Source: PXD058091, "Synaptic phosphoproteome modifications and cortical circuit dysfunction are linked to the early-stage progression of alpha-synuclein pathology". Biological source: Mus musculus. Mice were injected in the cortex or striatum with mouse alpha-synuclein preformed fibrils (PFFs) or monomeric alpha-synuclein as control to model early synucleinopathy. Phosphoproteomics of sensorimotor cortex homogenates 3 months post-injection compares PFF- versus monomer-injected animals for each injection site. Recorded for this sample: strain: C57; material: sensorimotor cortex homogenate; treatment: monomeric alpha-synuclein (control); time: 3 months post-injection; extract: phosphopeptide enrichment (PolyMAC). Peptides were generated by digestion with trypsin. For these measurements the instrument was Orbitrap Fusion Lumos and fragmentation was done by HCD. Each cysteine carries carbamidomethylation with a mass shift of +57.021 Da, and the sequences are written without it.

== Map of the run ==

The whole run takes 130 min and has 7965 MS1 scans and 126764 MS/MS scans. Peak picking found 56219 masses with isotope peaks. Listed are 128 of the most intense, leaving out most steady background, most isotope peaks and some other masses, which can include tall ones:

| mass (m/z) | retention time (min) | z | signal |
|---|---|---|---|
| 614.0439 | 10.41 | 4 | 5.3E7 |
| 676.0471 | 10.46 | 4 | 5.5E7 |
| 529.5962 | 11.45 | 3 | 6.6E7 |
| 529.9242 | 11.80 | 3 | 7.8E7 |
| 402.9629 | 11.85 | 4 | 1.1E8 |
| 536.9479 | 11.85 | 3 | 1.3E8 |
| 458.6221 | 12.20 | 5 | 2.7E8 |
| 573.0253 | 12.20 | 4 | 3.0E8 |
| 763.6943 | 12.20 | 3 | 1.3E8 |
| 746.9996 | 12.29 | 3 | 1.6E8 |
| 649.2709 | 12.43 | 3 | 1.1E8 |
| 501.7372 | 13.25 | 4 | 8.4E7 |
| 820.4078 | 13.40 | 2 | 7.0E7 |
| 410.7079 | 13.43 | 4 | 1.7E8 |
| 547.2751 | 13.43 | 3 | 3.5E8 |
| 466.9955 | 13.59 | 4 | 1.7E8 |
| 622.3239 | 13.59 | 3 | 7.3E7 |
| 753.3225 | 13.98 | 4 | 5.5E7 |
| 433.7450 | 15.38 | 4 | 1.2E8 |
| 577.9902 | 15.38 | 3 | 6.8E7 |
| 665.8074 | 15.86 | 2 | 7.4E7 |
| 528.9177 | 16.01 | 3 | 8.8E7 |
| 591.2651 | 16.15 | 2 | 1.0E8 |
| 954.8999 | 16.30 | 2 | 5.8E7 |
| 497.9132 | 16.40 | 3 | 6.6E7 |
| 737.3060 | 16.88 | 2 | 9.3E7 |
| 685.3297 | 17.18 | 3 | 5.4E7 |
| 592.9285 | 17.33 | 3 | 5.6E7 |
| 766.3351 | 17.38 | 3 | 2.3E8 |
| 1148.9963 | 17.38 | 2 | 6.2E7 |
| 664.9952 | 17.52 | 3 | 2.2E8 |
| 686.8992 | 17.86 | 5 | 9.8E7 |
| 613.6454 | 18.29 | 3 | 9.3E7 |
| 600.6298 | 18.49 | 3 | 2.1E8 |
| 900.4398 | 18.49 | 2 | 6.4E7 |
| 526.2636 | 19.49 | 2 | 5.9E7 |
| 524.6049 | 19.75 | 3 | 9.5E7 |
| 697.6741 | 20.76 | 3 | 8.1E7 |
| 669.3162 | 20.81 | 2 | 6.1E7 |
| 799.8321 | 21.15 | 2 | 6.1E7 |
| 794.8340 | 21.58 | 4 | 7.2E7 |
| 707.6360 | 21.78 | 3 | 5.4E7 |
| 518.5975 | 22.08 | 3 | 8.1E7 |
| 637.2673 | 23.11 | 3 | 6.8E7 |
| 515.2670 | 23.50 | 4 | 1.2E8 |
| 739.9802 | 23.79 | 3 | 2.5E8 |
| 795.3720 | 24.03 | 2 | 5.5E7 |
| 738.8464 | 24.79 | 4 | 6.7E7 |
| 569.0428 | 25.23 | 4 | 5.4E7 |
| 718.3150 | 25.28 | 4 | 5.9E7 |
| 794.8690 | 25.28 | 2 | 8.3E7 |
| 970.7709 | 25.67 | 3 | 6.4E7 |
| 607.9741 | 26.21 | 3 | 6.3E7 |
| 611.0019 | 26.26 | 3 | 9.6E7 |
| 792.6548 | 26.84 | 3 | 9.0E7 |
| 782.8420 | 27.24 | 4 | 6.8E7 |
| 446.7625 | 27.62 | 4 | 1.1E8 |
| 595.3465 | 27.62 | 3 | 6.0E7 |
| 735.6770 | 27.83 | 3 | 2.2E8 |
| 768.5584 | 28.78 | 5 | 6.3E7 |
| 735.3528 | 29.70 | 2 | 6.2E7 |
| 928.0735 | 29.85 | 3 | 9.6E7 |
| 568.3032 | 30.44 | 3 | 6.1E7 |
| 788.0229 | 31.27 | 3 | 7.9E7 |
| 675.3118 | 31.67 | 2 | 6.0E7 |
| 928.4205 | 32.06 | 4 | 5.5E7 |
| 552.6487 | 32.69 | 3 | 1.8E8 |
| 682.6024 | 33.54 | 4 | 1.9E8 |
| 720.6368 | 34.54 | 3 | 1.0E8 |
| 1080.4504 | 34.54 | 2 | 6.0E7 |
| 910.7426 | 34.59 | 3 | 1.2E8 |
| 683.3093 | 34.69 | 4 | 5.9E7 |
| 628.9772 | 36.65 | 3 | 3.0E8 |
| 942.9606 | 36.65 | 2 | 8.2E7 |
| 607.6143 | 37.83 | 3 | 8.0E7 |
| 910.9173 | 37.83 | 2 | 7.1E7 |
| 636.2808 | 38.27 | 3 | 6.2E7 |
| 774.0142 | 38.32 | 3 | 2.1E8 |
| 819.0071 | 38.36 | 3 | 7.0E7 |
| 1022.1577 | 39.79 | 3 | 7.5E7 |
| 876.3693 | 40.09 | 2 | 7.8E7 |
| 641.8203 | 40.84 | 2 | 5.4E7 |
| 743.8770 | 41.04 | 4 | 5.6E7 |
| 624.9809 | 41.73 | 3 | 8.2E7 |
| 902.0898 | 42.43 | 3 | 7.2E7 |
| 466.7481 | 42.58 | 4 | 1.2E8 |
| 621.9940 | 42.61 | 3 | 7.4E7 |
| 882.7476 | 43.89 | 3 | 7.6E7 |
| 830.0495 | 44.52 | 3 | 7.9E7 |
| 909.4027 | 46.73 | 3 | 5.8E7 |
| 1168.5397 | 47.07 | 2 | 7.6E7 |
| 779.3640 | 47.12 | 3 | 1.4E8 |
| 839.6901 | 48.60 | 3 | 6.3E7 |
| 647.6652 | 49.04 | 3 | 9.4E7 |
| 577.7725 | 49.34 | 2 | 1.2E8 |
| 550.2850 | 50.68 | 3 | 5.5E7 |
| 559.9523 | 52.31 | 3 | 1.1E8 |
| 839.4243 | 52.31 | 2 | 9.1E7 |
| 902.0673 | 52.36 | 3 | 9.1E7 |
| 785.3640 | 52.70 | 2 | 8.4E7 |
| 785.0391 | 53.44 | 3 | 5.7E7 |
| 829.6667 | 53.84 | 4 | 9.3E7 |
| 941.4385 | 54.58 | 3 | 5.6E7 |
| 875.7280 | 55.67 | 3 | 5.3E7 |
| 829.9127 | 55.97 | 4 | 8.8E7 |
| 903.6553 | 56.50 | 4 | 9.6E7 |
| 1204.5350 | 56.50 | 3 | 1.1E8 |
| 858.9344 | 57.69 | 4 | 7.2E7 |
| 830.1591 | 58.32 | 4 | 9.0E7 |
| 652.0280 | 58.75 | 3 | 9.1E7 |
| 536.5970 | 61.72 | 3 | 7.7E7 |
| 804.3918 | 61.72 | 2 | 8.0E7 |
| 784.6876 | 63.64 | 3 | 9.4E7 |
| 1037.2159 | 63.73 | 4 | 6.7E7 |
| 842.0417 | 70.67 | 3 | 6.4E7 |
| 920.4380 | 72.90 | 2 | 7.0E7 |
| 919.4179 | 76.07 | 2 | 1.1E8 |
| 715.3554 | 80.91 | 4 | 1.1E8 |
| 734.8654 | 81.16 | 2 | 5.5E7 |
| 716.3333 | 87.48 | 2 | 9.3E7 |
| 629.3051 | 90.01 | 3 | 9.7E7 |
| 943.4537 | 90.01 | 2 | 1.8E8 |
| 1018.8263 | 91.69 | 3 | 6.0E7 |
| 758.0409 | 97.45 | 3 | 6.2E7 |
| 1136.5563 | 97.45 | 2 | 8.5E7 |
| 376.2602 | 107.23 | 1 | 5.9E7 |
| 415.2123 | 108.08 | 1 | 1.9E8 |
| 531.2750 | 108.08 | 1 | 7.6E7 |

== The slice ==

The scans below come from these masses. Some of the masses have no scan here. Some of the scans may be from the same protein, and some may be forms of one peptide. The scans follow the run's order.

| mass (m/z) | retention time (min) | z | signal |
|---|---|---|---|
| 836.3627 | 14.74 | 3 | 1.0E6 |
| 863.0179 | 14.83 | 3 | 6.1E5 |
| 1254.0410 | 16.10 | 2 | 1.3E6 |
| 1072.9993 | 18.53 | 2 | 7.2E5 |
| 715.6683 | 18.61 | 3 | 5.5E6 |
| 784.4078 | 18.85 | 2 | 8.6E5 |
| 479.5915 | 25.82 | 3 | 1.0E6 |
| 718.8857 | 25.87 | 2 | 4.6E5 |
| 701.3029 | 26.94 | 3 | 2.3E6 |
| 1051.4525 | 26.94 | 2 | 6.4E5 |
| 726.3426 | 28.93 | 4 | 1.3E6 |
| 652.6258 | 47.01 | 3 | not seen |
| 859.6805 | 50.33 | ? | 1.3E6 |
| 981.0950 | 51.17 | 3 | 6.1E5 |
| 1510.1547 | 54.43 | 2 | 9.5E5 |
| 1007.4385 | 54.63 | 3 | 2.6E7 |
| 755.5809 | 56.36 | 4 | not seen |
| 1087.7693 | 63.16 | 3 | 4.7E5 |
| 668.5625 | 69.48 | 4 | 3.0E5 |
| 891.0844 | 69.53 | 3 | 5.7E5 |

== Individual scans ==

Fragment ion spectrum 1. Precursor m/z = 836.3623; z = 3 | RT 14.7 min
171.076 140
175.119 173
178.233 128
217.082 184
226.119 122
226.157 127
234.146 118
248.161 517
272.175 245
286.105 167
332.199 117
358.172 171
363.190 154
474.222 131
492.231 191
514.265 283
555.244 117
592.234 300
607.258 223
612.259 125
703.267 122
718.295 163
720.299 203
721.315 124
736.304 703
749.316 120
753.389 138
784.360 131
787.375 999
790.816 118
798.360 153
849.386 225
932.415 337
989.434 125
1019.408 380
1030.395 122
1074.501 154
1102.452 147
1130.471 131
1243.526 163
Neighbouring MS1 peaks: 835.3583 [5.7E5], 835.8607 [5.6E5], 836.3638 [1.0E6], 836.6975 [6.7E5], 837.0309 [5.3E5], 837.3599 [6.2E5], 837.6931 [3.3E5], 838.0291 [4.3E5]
Match: KNDGVKESSESTNTT[Phospho]IEDEDTK, probability 35%; alternatively KNDGVKESSESTNT[Phospho]TIEDEDTK, probability 20%; alternatively KNDGVKESSES[Phospho]TNTTIEDEDTK, probability 15%; alternatively KNDGVKESSEST[Phospho]NTTIEDEDTK, probability 10%
Protein: Calcium/calmodulin-dependent protein kinase type II subunit alpha (Camk2a, P11798), if the peptide is right
Fragment ions, taking the likeliest candidate: b3-NH3²⁺ (171.076); ES internal (217.082); b2-NH3 (226.119); y2 (248.161); b3 (358.172); y3 (363.190); y4-H2O (474.222); y4 (492.231); b5 (514.265); y5 (607.258); y6-H2O (718.295); y6 (736.304); b7-H2O (753.389); y7 (849.386); y8-H3PO4 (932.415); y8 (1030.395); b10 (1074.501); b20²⁺ (1130.471)

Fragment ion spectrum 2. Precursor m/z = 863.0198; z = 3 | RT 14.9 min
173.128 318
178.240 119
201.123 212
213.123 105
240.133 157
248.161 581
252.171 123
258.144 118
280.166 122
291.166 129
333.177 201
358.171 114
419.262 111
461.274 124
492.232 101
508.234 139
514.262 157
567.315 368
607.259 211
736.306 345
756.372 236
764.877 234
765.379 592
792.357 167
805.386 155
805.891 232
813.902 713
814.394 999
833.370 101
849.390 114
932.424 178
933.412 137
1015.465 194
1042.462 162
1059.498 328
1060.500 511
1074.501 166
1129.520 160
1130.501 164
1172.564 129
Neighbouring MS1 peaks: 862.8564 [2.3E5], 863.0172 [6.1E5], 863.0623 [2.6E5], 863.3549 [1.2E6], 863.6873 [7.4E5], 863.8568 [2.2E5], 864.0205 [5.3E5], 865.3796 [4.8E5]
Match: KNDGVKESSES[Phospho]TNTT[Phospho]IEDEDTK, probability 25%; alternatively KNDGVKESSEST[Phospho]NTT[Phospho]IEDEDTK, probability 20%; alternatively KNDGVKESSESTNT[Phospho]T[Phospho]IEDEDTK, probability 15%; alternatively KNDGVKESS[Phospho]ESTNTT[Phospho]IEDEDTK, probability 5%
Protein: Calcium/calmodulin-dependent protein kinase type II subunit alpha (Camk2a, P11798), if the peptide is right
Fragment ions, taking the likeliest candidate: y2 (248.161); b3 (358.171); y4 (492.232); b5 (514.262); y5 (607.259); y6 (736.306); y7 (849.390); y8-H3PO4 (932.424); b10 (1074.501)

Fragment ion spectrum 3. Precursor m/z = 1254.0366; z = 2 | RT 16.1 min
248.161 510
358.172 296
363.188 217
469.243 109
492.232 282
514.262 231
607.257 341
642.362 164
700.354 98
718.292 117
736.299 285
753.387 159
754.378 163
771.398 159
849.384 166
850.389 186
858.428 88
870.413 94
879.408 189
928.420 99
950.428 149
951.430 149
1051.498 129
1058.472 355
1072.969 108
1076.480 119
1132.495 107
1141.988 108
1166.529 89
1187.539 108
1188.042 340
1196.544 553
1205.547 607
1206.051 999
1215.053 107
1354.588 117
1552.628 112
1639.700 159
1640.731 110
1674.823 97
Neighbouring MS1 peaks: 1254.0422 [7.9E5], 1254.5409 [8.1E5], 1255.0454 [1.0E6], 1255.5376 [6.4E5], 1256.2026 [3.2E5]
Match: KNDGVKESSES[Phospho]TNTTIEDEDTK, probability 35%; alternatively KNDGVKESS[Phospho]ESTNTTIEDEDTK, probability 30%; alternatively KNDGVKESSEST[Phospho]NTTIEDEDTK, probability 20%; alternatively KNDGVKESSESTNT[Phospho]TIEDEDTK, probability 10%
Protein: Calcium/calmodulin-dependent protein kinase type II subunit alpha (Camk2a, P11798)
Fragment ions, taking the likeliest candidate: y2 (248.161); b3 (358.172); y3 (363.188); y4 (492.232); b5 (514.262); y5 (607.257); b6 (642.362); y6-H2O (718.292); y6 (736.299); b7-H2O (753.387); b7-NH3 (754.378); b7 (771.398); y7 (849.384); b8 (858.428); y8 (950.428); y8 isotope (951.430)

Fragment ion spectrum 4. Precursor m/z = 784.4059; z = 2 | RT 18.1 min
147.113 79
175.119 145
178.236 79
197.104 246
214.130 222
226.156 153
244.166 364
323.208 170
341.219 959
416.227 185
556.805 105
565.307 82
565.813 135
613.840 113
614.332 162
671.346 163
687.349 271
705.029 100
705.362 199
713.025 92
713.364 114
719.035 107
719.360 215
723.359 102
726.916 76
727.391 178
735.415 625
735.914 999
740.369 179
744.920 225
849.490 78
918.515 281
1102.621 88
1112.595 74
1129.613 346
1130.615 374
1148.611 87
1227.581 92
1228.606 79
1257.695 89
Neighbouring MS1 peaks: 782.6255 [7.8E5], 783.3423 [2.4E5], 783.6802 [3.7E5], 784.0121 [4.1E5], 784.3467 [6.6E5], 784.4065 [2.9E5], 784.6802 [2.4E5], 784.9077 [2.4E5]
Match: GRPPAEKLS[Phospho]PNPPK, probability 90%
Protein: SWI/SNF-related matrix-associated actin-dependent regulator of chromatin subfamily A member 2 (Smarca2, Q6DIC0)
Fragment ions: y1 (147.113); b2-NH3 (197.104); b2 (214.130); y2-H2O (226.156); y2 (244.166); y3-H2O (323.208); y3 (341.219); b11-H3PO4²⁺ (565.307); b12-H3PO4²⁺ (613.840); precursor-H3PO4²⁺ (735.415); precursor-H3PO4²⁺ isotope (735.914); b8 (849.490); b9-H3PO4 (918.515); b11-H3PO4 (1129.613); b11-H3PO4 isotope (1130.615); b11 (1227.581)

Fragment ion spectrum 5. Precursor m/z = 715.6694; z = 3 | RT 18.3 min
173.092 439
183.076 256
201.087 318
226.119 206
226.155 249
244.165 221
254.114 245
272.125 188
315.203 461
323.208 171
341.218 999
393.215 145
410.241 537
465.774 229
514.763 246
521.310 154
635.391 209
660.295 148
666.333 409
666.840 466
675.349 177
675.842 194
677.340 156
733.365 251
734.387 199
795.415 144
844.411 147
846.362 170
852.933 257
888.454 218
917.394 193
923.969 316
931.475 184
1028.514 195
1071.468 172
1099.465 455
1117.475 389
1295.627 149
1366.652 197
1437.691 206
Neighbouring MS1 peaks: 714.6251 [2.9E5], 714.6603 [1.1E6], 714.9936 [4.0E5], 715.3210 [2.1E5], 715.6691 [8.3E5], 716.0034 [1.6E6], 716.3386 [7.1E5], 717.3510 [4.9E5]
Match: EAAADTSGREEPPTPKS[Phospho]PPK, probability 99%
Protein: Formin-like protein 1 (Fmnl1, Q9JL26)
Fragment ions: a2 (173.092); b2-H2O (183.076); b2 (201.087); y2-H2O (226.155); y2 (244.165); b3-H2O (254.114); b3 (272.125); y3-H2O (323.208); y3 (341.218); PPTP internal (393.215); y4-H3PO4 (410.241); y9-H3PO4²⁺ (465.774); y9²⁺ (514.763); PPTPK internal (521.310); y6-H3PO4 (635.391); y6 (733.365); y15-H3PO4²⁺ (795.415); y15²⁺ (844.411); y16-H3PO4²⁺ (852.933); y17-H3PO4²⁺ (888.454); y18-H3PO4²⁺ (923.969); y8 (931.475); y9 (1028.514); b11-H2O (1099.465); b11 (1117.475)

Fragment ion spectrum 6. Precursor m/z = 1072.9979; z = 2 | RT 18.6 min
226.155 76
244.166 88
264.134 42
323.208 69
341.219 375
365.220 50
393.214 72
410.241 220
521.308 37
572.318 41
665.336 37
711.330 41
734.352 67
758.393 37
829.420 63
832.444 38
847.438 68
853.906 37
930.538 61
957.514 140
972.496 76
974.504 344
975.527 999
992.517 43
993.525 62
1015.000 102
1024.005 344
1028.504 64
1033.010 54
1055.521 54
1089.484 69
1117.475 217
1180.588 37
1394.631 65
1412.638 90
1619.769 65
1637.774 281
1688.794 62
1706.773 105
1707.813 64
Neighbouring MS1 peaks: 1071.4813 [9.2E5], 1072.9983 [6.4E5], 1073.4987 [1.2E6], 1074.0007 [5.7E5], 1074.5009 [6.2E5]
The same neutral mass as scan 5, at another charge and at about the same time. The peaks in common include that scan's b11, y2 and y3.
Match: EAAADTSGREEPPTPKS[Phospho]PPK, probability 90%
Protein: Formin-like protein 1 (Fmnl1, Q9JL26)
Fragment ions: y2-H2O (226.155); y2 (244.166); y3-H2O (323.208); y3 (341.219); PPTP internal (393.214); y4-H3PO4 (410.241); PPTPK internal (521.308); b17-H3PO4²⁺ (853.906); y9-H3PO4 (930.538); precursor-H3PO4²⁺ (1024.005); a11 (1089.484); b11 (1117.475); b14-H2O (1394.631); b14 (1412.638); b16-H2O (1619.769); b16 (1637.774)

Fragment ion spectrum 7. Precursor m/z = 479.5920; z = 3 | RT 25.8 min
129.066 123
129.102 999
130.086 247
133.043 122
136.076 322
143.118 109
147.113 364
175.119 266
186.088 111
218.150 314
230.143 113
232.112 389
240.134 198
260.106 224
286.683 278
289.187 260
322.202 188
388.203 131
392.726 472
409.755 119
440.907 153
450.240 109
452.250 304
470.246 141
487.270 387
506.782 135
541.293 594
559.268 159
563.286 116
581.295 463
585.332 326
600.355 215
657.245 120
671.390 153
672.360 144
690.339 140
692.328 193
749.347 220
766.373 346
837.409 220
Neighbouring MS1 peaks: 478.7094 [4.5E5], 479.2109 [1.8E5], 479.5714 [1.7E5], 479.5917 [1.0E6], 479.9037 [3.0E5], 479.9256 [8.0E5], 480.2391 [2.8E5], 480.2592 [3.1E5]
Match: CVKVLAGQEYAAK, probability 99%
Protein: Calcium/calmodulin-dependent protein kinase type II subunit alpha (Camk2a, P11798)
Fragment ions: AG internal (129.066); y1-H2O (129.102); y1-NH3 (130.086); a1 (133.043); immonium Y (136.076); y1 (147.113); GQ internal (186.088); y2 (218.150); a2 (232.112); b2 (260.106); y3 (289.187); b3 (388.203); y4 (452.250); b4-NH3 (470.246); b4 (487.270); y5-H2O (563.286); y5 (581.295); b5 (600.355); b6 (671.390); y6-NH3 (692.328); y7-NH3 (749.347); y7 (766.373); y8 (837.409)

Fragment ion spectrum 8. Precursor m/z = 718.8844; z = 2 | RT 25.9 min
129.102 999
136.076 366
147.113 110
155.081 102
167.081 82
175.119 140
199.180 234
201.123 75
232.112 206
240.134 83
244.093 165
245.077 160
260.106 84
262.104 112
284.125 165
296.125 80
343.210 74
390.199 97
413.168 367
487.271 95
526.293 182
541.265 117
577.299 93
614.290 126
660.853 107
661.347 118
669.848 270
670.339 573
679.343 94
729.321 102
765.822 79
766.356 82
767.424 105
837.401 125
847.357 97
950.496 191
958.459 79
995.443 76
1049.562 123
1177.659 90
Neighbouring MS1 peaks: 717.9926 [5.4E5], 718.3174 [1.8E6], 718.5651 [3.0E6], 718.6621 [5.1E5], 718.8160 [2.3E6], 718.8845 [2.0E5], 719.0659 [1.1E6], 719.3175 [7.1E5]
The same neutral mass as scan 7, at another charge and at about the same time. The peaks in common include that scan's b2, b4 and y1.
Match: CVKVLAGQEYAAK, probability 90%
Protein: Calcium/calmodulin-dependent protein kinase type II subunit alpha (Camk2a, P11798)
Fragment ions: y1-H2O (129.102); immonium Y (136.076); y1 (147.113); y2-NH3 (201.123); a2 (232.112); b2 (260.106); b4 (487.271); y9 (950.496); y10 (1049.562); y11 (1177.659)

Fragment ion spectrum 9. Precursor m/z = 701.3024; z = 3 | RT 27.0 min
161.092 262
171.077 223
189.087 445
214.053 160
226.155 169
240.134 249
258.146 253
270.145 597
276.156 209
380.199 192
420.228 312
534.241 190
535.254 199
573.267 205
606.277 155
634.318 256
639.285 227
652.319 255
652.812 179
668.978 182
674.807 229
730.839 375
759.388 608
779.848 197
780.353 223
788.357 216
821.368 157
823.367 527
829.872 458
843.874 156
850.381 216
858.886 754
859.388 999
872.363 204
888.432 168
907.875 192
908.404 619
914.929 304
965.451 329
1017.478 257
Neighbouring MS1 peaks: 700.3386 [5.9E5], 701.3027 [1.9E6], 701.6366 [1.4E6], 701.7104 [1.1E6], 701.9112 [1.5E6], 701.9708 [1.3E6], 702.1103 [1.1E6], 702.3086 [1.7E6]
Match: STVASCMHRQET[Phospho]VDCLK, probability 85%; alternatively STVAS[Phospho]CMHRQETVDCLK, probability 5%
Protein: Calcium/calmodulin-dependent protein kinase type II subunit alpha (Camk2a, P11798)
Fragment ions, taking the likeliest candidate: a2 (161.092); b2-H2O (171.077); b2 (189.087); VAS-H2O internal (240.134); VAS internal (258.146); b3-H2O (270.145); y3 (420.228); y4 (535.254); y5 (634.318); y12-H3PO4²⁺ (779.848); y12-H3PO4²⁺ isotope (780.353); y13-H3PO4²⁺ (823.367); y14-H3PO4²⁺ (858.886); y14-H3PO4²⁺ isotope (859.388); y13²⁺ (872.363); y14²⁺ (907.875)

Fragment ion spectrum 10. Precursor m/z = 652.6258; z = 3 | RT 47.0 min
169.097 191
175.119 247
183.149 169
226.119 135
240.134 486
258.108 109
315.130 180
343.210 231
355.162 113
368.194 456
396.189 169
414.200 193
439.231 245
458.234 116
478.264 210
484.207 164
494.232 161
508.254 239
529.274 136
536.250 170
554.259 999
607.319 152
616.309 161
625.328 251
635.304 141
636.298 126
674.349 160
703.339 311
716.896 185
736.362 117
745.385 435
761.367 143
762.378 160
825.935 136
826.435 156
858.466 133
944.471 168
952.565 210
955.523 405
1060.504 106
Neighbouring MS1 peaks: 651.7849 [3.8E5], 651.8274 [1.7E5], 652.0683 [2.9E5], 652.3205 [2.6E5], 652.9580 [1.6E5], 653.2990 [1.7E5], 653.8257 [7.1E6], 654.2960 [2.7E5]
Match: S[Phospho]PSDSSTASTPIAEQIER, probability 45%; alternatively SPSDSS[Phospho]TASTPIAEQIER, probability 10%; alternatively SPSDS[Phospho]STASTPIAEQIER, probability 10%; alternatively SPSDSSTAS[Phospho]TPIAEQIER, probability 5%
Protein: Drebrin (Dbn1, Q9QXS6), if the peptide is right
Fragment ions, taking the likeliest candidate: y1 (175.119); y8²⁺ (478.264); y5 (674.349); y6 (745.385); y7 (858.466); y8 (955.523)

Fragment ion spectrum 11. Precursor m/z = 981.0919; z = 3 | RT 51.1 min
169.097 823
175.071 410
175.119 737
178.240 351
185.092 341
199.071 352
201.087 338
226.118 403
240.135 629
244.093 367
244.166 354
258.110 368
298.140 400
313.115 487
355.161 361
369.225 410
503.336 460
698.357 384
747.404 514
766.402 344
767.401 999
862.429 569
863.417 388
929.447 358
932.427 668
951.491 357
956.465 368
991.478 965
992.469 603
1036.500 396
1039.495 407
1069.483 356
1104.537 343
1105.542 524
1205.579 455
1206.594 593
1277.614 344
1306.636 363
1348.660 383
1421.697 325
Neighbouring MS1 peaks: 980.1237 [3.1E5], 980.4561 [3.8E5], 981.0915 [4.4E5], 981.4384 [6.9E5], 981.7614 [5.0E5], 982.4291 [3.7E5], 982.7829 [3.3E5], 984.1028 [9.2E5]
Match: SSS[Phospho]SVQLMESSESTN[Deamidated]TTIEDEDTKVR, probability 60%; alternatively SSSSVQLMESSES[Phospho]TNTTIEDEDTKVR as its M+1 isotope, probability 5%; alternatively SSSSVQLMESS[Phospho]ESTNTTIEDEDTKVR as its M+1 isotope, probability 5%; alternatively SSSSVQLMES[Phospho]SESTNTTIEDEDTKVR as its M+1 isotope, probability 5%
Protein: a variant or close relative of Calcium/calmodulin-dependent protein kinase type II subunit alpha (Camk2a, P11798), if the peptide is right
Fragment ions, taking the likeliest candidate: b2 (175.071); y1 (175.119); b3-H3PO4 (244.093); y4 (503.336); y6 (747.404); y7 (862.429); y8 (991.478); y9 (1104.537); y10 (1205.579); y11 (1306.636); y12 (1421.697)

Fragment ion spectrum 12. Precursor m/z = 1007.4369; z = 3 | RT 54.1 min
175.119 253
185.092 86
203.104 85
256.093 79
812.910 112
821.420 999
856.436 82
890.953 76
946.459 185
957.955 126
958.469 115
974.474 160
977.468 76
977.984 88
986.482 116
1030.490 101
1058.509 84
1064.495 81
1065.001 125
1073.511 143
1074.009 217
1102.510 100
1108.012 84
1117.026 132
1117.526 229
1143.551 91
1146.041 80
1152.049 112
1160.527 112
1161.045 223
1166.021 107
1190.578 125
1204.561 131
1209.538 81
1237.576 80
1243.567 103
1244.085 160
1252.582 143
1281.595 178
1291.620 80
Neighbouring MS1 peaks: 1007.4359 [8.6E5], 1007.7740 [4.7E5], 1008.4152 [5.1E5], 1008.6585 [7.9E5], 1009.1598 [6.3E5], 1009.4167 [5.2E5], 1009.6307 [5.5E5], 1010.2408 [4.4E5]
Match: ASDSGPSSSSSSSSS[Phospho]PPRTPFPYITCHR as its M+1 isotope, probability 60%; alternatively ASDSGPSSSSSS[Phospho]SSSPPRTPFPYITCHR as its M+1 isotope, probability 10%; alternatively ASDSGPSSSSSSS[Phospho]SSPPRTPFPYITCHR as its M+1 isotope, probability 10%; alternatively ASDSGPSSSSSSSS[Phospho]SPPRTPFPYITCHR as its M+1 isotope, probability 5%
Protein: Drebrin (Dbn1, Q9QXS6)
Fragment ions, taking the likeliest candidate: y1 (175.119); PS internal (185.092); b3-H2O (256.093); y13-NH3²⁺ (812.910); y13²⁺ (821.420); y7 (946.459); y17-H3PO4²⁺ (986.482); y19-H3PO4²⁺ (1073.511); y19-H3PO4²⁺ isotope (1074.009); y20-H3PO4²⁺ (1117.026); y20-H3PO4²⁺ isotope (1117.526); y20²⁺ (1166.021); y9 (1190.578); y21²⁺ (1209.538); y23-H3PO4²⁺ (1252.582); y10 (1291.620)

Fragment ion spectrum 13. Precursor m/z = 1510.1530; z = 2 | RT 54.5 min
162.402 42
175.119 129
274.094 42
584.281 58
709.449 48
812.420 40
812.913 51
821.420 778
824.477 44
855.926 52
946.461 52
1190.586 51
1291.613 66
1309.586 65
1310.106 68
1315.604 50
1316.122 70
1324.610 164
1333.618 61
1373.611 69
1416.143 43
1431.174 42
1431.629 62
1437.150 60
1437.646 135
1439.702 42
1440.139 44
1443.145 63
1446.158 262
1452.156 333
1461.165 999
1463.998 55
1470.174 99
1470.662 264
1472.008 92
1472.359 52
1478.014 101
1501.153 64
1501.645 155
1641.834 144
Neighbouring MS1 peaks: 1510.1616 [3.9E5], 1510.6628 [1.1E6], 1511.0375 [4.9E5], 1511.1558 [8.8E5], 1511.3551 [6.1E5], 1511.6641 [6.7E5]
Match: ASDSGPSSSSSSSSS[Phospho]PPRTPFPYITCHR, probability 80%
Protein: Drebrin (Dbn1, Q9QXS6), if the peptide is right
Fragment ions: y1 (175.119); y14-H3PO4²⁺ (855.926); y7 (946.461); y9 (1190.586); y10 (1291.613); y25-H3PO4²⁺ (1324.610); y25²⁺ (1373.611); precursor-H3PO4²⁺ (1461.165); precursor-H2O²⁺ (1501.153); precursor-NH3²⁺ (1501.645); y13 (1641.834)

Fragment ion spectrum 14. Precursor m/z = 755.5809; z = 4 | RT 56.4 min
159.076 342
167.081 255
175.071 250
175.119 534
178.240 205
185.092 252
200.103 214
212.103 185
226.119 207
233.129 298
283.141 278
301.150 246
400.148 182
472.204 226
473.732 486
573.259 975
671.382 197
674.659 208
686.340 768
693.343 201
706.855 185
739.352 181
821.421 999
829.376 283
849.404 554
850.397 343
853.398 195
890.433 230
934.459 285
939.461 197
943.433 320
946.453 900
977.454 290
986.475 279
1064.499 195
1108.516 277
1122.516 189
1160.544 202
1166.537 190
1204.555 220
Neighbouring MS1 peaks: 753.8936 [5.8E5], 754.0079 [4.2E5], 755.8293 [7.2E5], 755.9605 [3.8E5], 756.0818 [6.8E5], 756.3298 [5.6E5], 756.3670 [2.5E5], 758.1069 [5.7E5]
Match: ASDSGPSSSSSSSSS[Phospho]PPRTPFPYITCHR, probability 45%; alternatively ASDSGPSSSSSSS[Phospho]SSPPRTPFPYITCHR, probability 15%; alternatively ASDSGPSSSSSS[Phospho]SSSPPRTPFPYITCHR, probability 10%; alternatively ASDSGPSSSSSSSS[Phospho]SPPRTPFPYITCHR, probability 10%
Protein: Drebrin (Dbn1, Q9QXS6)
Fragment ions, taking the likeliest candidate: b2 (159.076); PS-H2O internal (167.081); SS internal (175.071); y1 (175.119); PS internal (185.092); b5-H2O (400.148); y3 (472.204); y7²⁺ (473.732); y4 (573.259); y5 (686.340); y13²⁺ (821.421); y6 (849.404); y7 (946.453); y17-H3PO4²⁺ (986.475); y21-H3PO4²⁺ (1160.544)

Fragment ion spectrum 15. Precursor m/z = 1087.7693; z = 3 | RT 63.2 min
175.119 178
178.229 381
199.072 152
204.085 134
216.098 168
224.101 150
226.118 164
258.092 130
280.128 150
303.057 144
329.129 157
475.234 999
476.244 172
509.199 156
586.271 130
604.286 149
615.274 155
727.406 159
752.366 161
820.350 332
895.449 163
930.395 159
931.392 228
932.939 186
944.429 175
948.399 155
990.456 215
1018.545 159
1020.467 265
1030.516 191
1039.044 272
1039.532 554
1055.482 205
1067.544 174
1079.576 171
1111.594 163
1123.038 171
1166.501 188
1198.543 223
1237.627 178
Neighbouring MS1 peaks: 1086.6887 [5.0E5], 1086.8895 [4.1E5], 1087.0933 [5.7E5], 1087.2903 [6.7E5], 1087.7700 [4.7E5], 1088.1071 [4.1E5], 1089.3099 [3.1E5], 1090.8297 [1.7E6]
Match: EGTQQAS[Phospho]EGYFSQSQEEEFAQSEEPCAK, probability 20%; alternatively EGTQQASEGYFS[Phospho]QSQEEEFAQSEEPCAK, probability 15%; alternatively EGTQQASEGYFSQS[Phospho]QEEEFAQSEEPCAK, probability 15%; alternatively EGTQQASEGY[Phospho]FSQSQEEEFAQSEEPCAK, probability 5%
Protein: a variant or close relative of Drebrin (Dbn1, Q9QXS6), if the peptide is right
Fragment ions, taking the likeliest candidate: PCA internal (329.129); y4 (475.234); y5-H2O (586.271); y5 (604.286); b6 (615.274); y7 (820.350); y8-H2O (930.395); y8-NH3 (931.392); y8 (948.399); y10 (1166.501)

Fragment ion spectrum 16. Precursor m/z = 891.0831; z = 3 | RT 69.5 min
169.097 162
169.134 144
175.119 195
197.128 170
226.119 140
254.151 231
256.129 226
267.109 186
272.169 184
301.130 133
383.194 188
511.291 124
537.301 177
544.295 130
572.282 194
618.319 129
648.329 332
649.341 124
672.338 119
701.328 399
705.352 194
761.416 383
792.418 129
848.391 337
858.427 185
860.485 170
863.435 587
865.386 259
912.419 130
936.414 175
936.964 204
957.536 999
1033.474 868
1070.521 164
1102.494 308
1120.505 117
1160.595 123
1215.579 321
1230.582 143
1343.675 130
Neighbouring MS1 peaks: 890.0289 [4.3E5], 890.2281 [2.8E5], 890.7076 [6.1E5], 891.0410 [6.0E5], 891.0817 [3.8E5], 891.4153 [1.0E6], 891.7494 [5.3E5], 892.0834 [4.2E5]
Match: ASLYHEFPGLDKLS[Phospho]PACSGTSTPR, probability 99%
Protein: Dedicator of cytokinesis protein 3 (Dock3, Q8CIQ7)
Fragment ions: PA internal (169.097); y1 (175.119); b3-H2O (254.151); HE internal (267.109); y2 (272.169); YH internal (301.130); PGLD internal (383.194); PGLDK internal (511.291); b5 (572.282); y6 (618.319); y13-H3PO4²⁺ (672.338); b6 (701.328); y7 (705.352); b7 (848.391); precursor-H3PO4³⁺ (858.427); y17-H3PO4²⁺ (863.435); y8 (865.386); y17²⁺ (912.419); y9 (936.414); y18-H3PO4²⁺ (936.964); y10 (1033.474); y11-H3PO4 (1102.494); y12-H3PO4 (1215.579); b11 (1230.582); y13-H3PO4 (1343.675)

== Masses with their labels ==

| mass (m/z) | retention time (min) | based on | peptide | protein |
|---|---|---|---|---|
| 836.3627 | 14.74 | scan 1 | KNDGVKESSESTNTT[Phospho]IEDEDTK (only a guess) | Camk2a, if the peptide is right |
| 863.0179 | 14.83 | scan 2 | KNDGVKESSES[Phospho]TNTT[Phospho]IEDEDTK (only a guess) | Camk2a, if the peptide is right |
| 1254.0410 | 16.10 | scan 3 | KNDGVKESSES[Phospho]TNTTIEDEDTK (site uncertain) | Camk2a |
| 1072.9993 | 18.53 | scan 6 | EAAADTSGREEPPTPKS[Phospho]PPK | Fmnl1 |
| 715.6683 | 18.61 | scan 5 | EAAADTSGREEPPTPKS[Phospho]PPK | Fmnl1 |
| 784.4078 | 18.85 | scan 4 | GRPPAEKLS[Phospho]PNPPK | Smarca2 |
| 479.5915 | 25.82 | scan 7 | CVKVLAGQEYAAK | Camk2a |
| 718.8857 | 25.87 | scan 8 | CVKVLAGQEYAAK | Camk2a |
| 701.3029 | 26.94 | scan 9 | STVASCMHRQET[Phospho]VDCLK (site uncertain) | Camk2a |
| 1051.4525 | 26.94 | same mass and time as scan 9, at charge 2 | STVASCMHRQET[Phospho]VDCLK (site uncertain) | Camk2a |
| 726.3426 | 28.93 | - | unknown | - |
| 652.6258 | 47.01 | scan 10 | S[Phospho]PSDSSTASTPIAEQIER (only a guess) | Dbn1, if the peptide is right |
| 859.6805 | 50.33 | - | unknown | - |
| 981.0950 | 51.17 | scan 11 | SSS[Phospho]SVQLMESSESTN[Deamidated]TTIEDEDTKVR (uncertain) | a variant or close relative of Camk2a, if the peptide is right |
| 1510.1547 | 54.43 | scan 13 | ASDSGPSSSSSSSSS[Phospho]PPRTPFPYITCHR (uncertain) | Dbn1, if the peptide is right |
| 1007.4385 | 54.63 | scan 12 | ASDSGPSSSSSSSSS[Phospho]PPRTPFPYITCHR as its M+1 isotope (site uncertain) | Dbn1 |
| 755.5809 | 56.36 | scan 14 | ASDSGPSSSSSSSSS[Phospho]PPRTPFPYITCHR (site uncertain) | Dbn1 |
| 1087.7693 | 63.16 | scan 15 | EGTQQAS[Phospho]EGYFSQSQEEEFAQSEEPCAK (only a guess) | a variant or close relative of Dbn1, if the peptide is right |
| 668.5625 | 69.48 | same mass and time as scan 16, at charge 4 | ASLYHEFPGLDKLS[Phospho]PACSGTSTPR | Dock3 |
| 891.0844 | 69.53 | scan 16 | ASLYHEFPGLDKLS[Phospho]PACSGTSTPR | Dock3 |

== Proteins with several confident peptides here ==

- Scans 3, 7, 8 and 9: 3 peptides of Calcium/calmodulin-dependent protein kinase type II subunit alpha (Camk2a, P11798). These scans cover residues 30-42, 275-291 and 323-344 of its 478 residues. Scans 1, 2 and 11 may belong here too.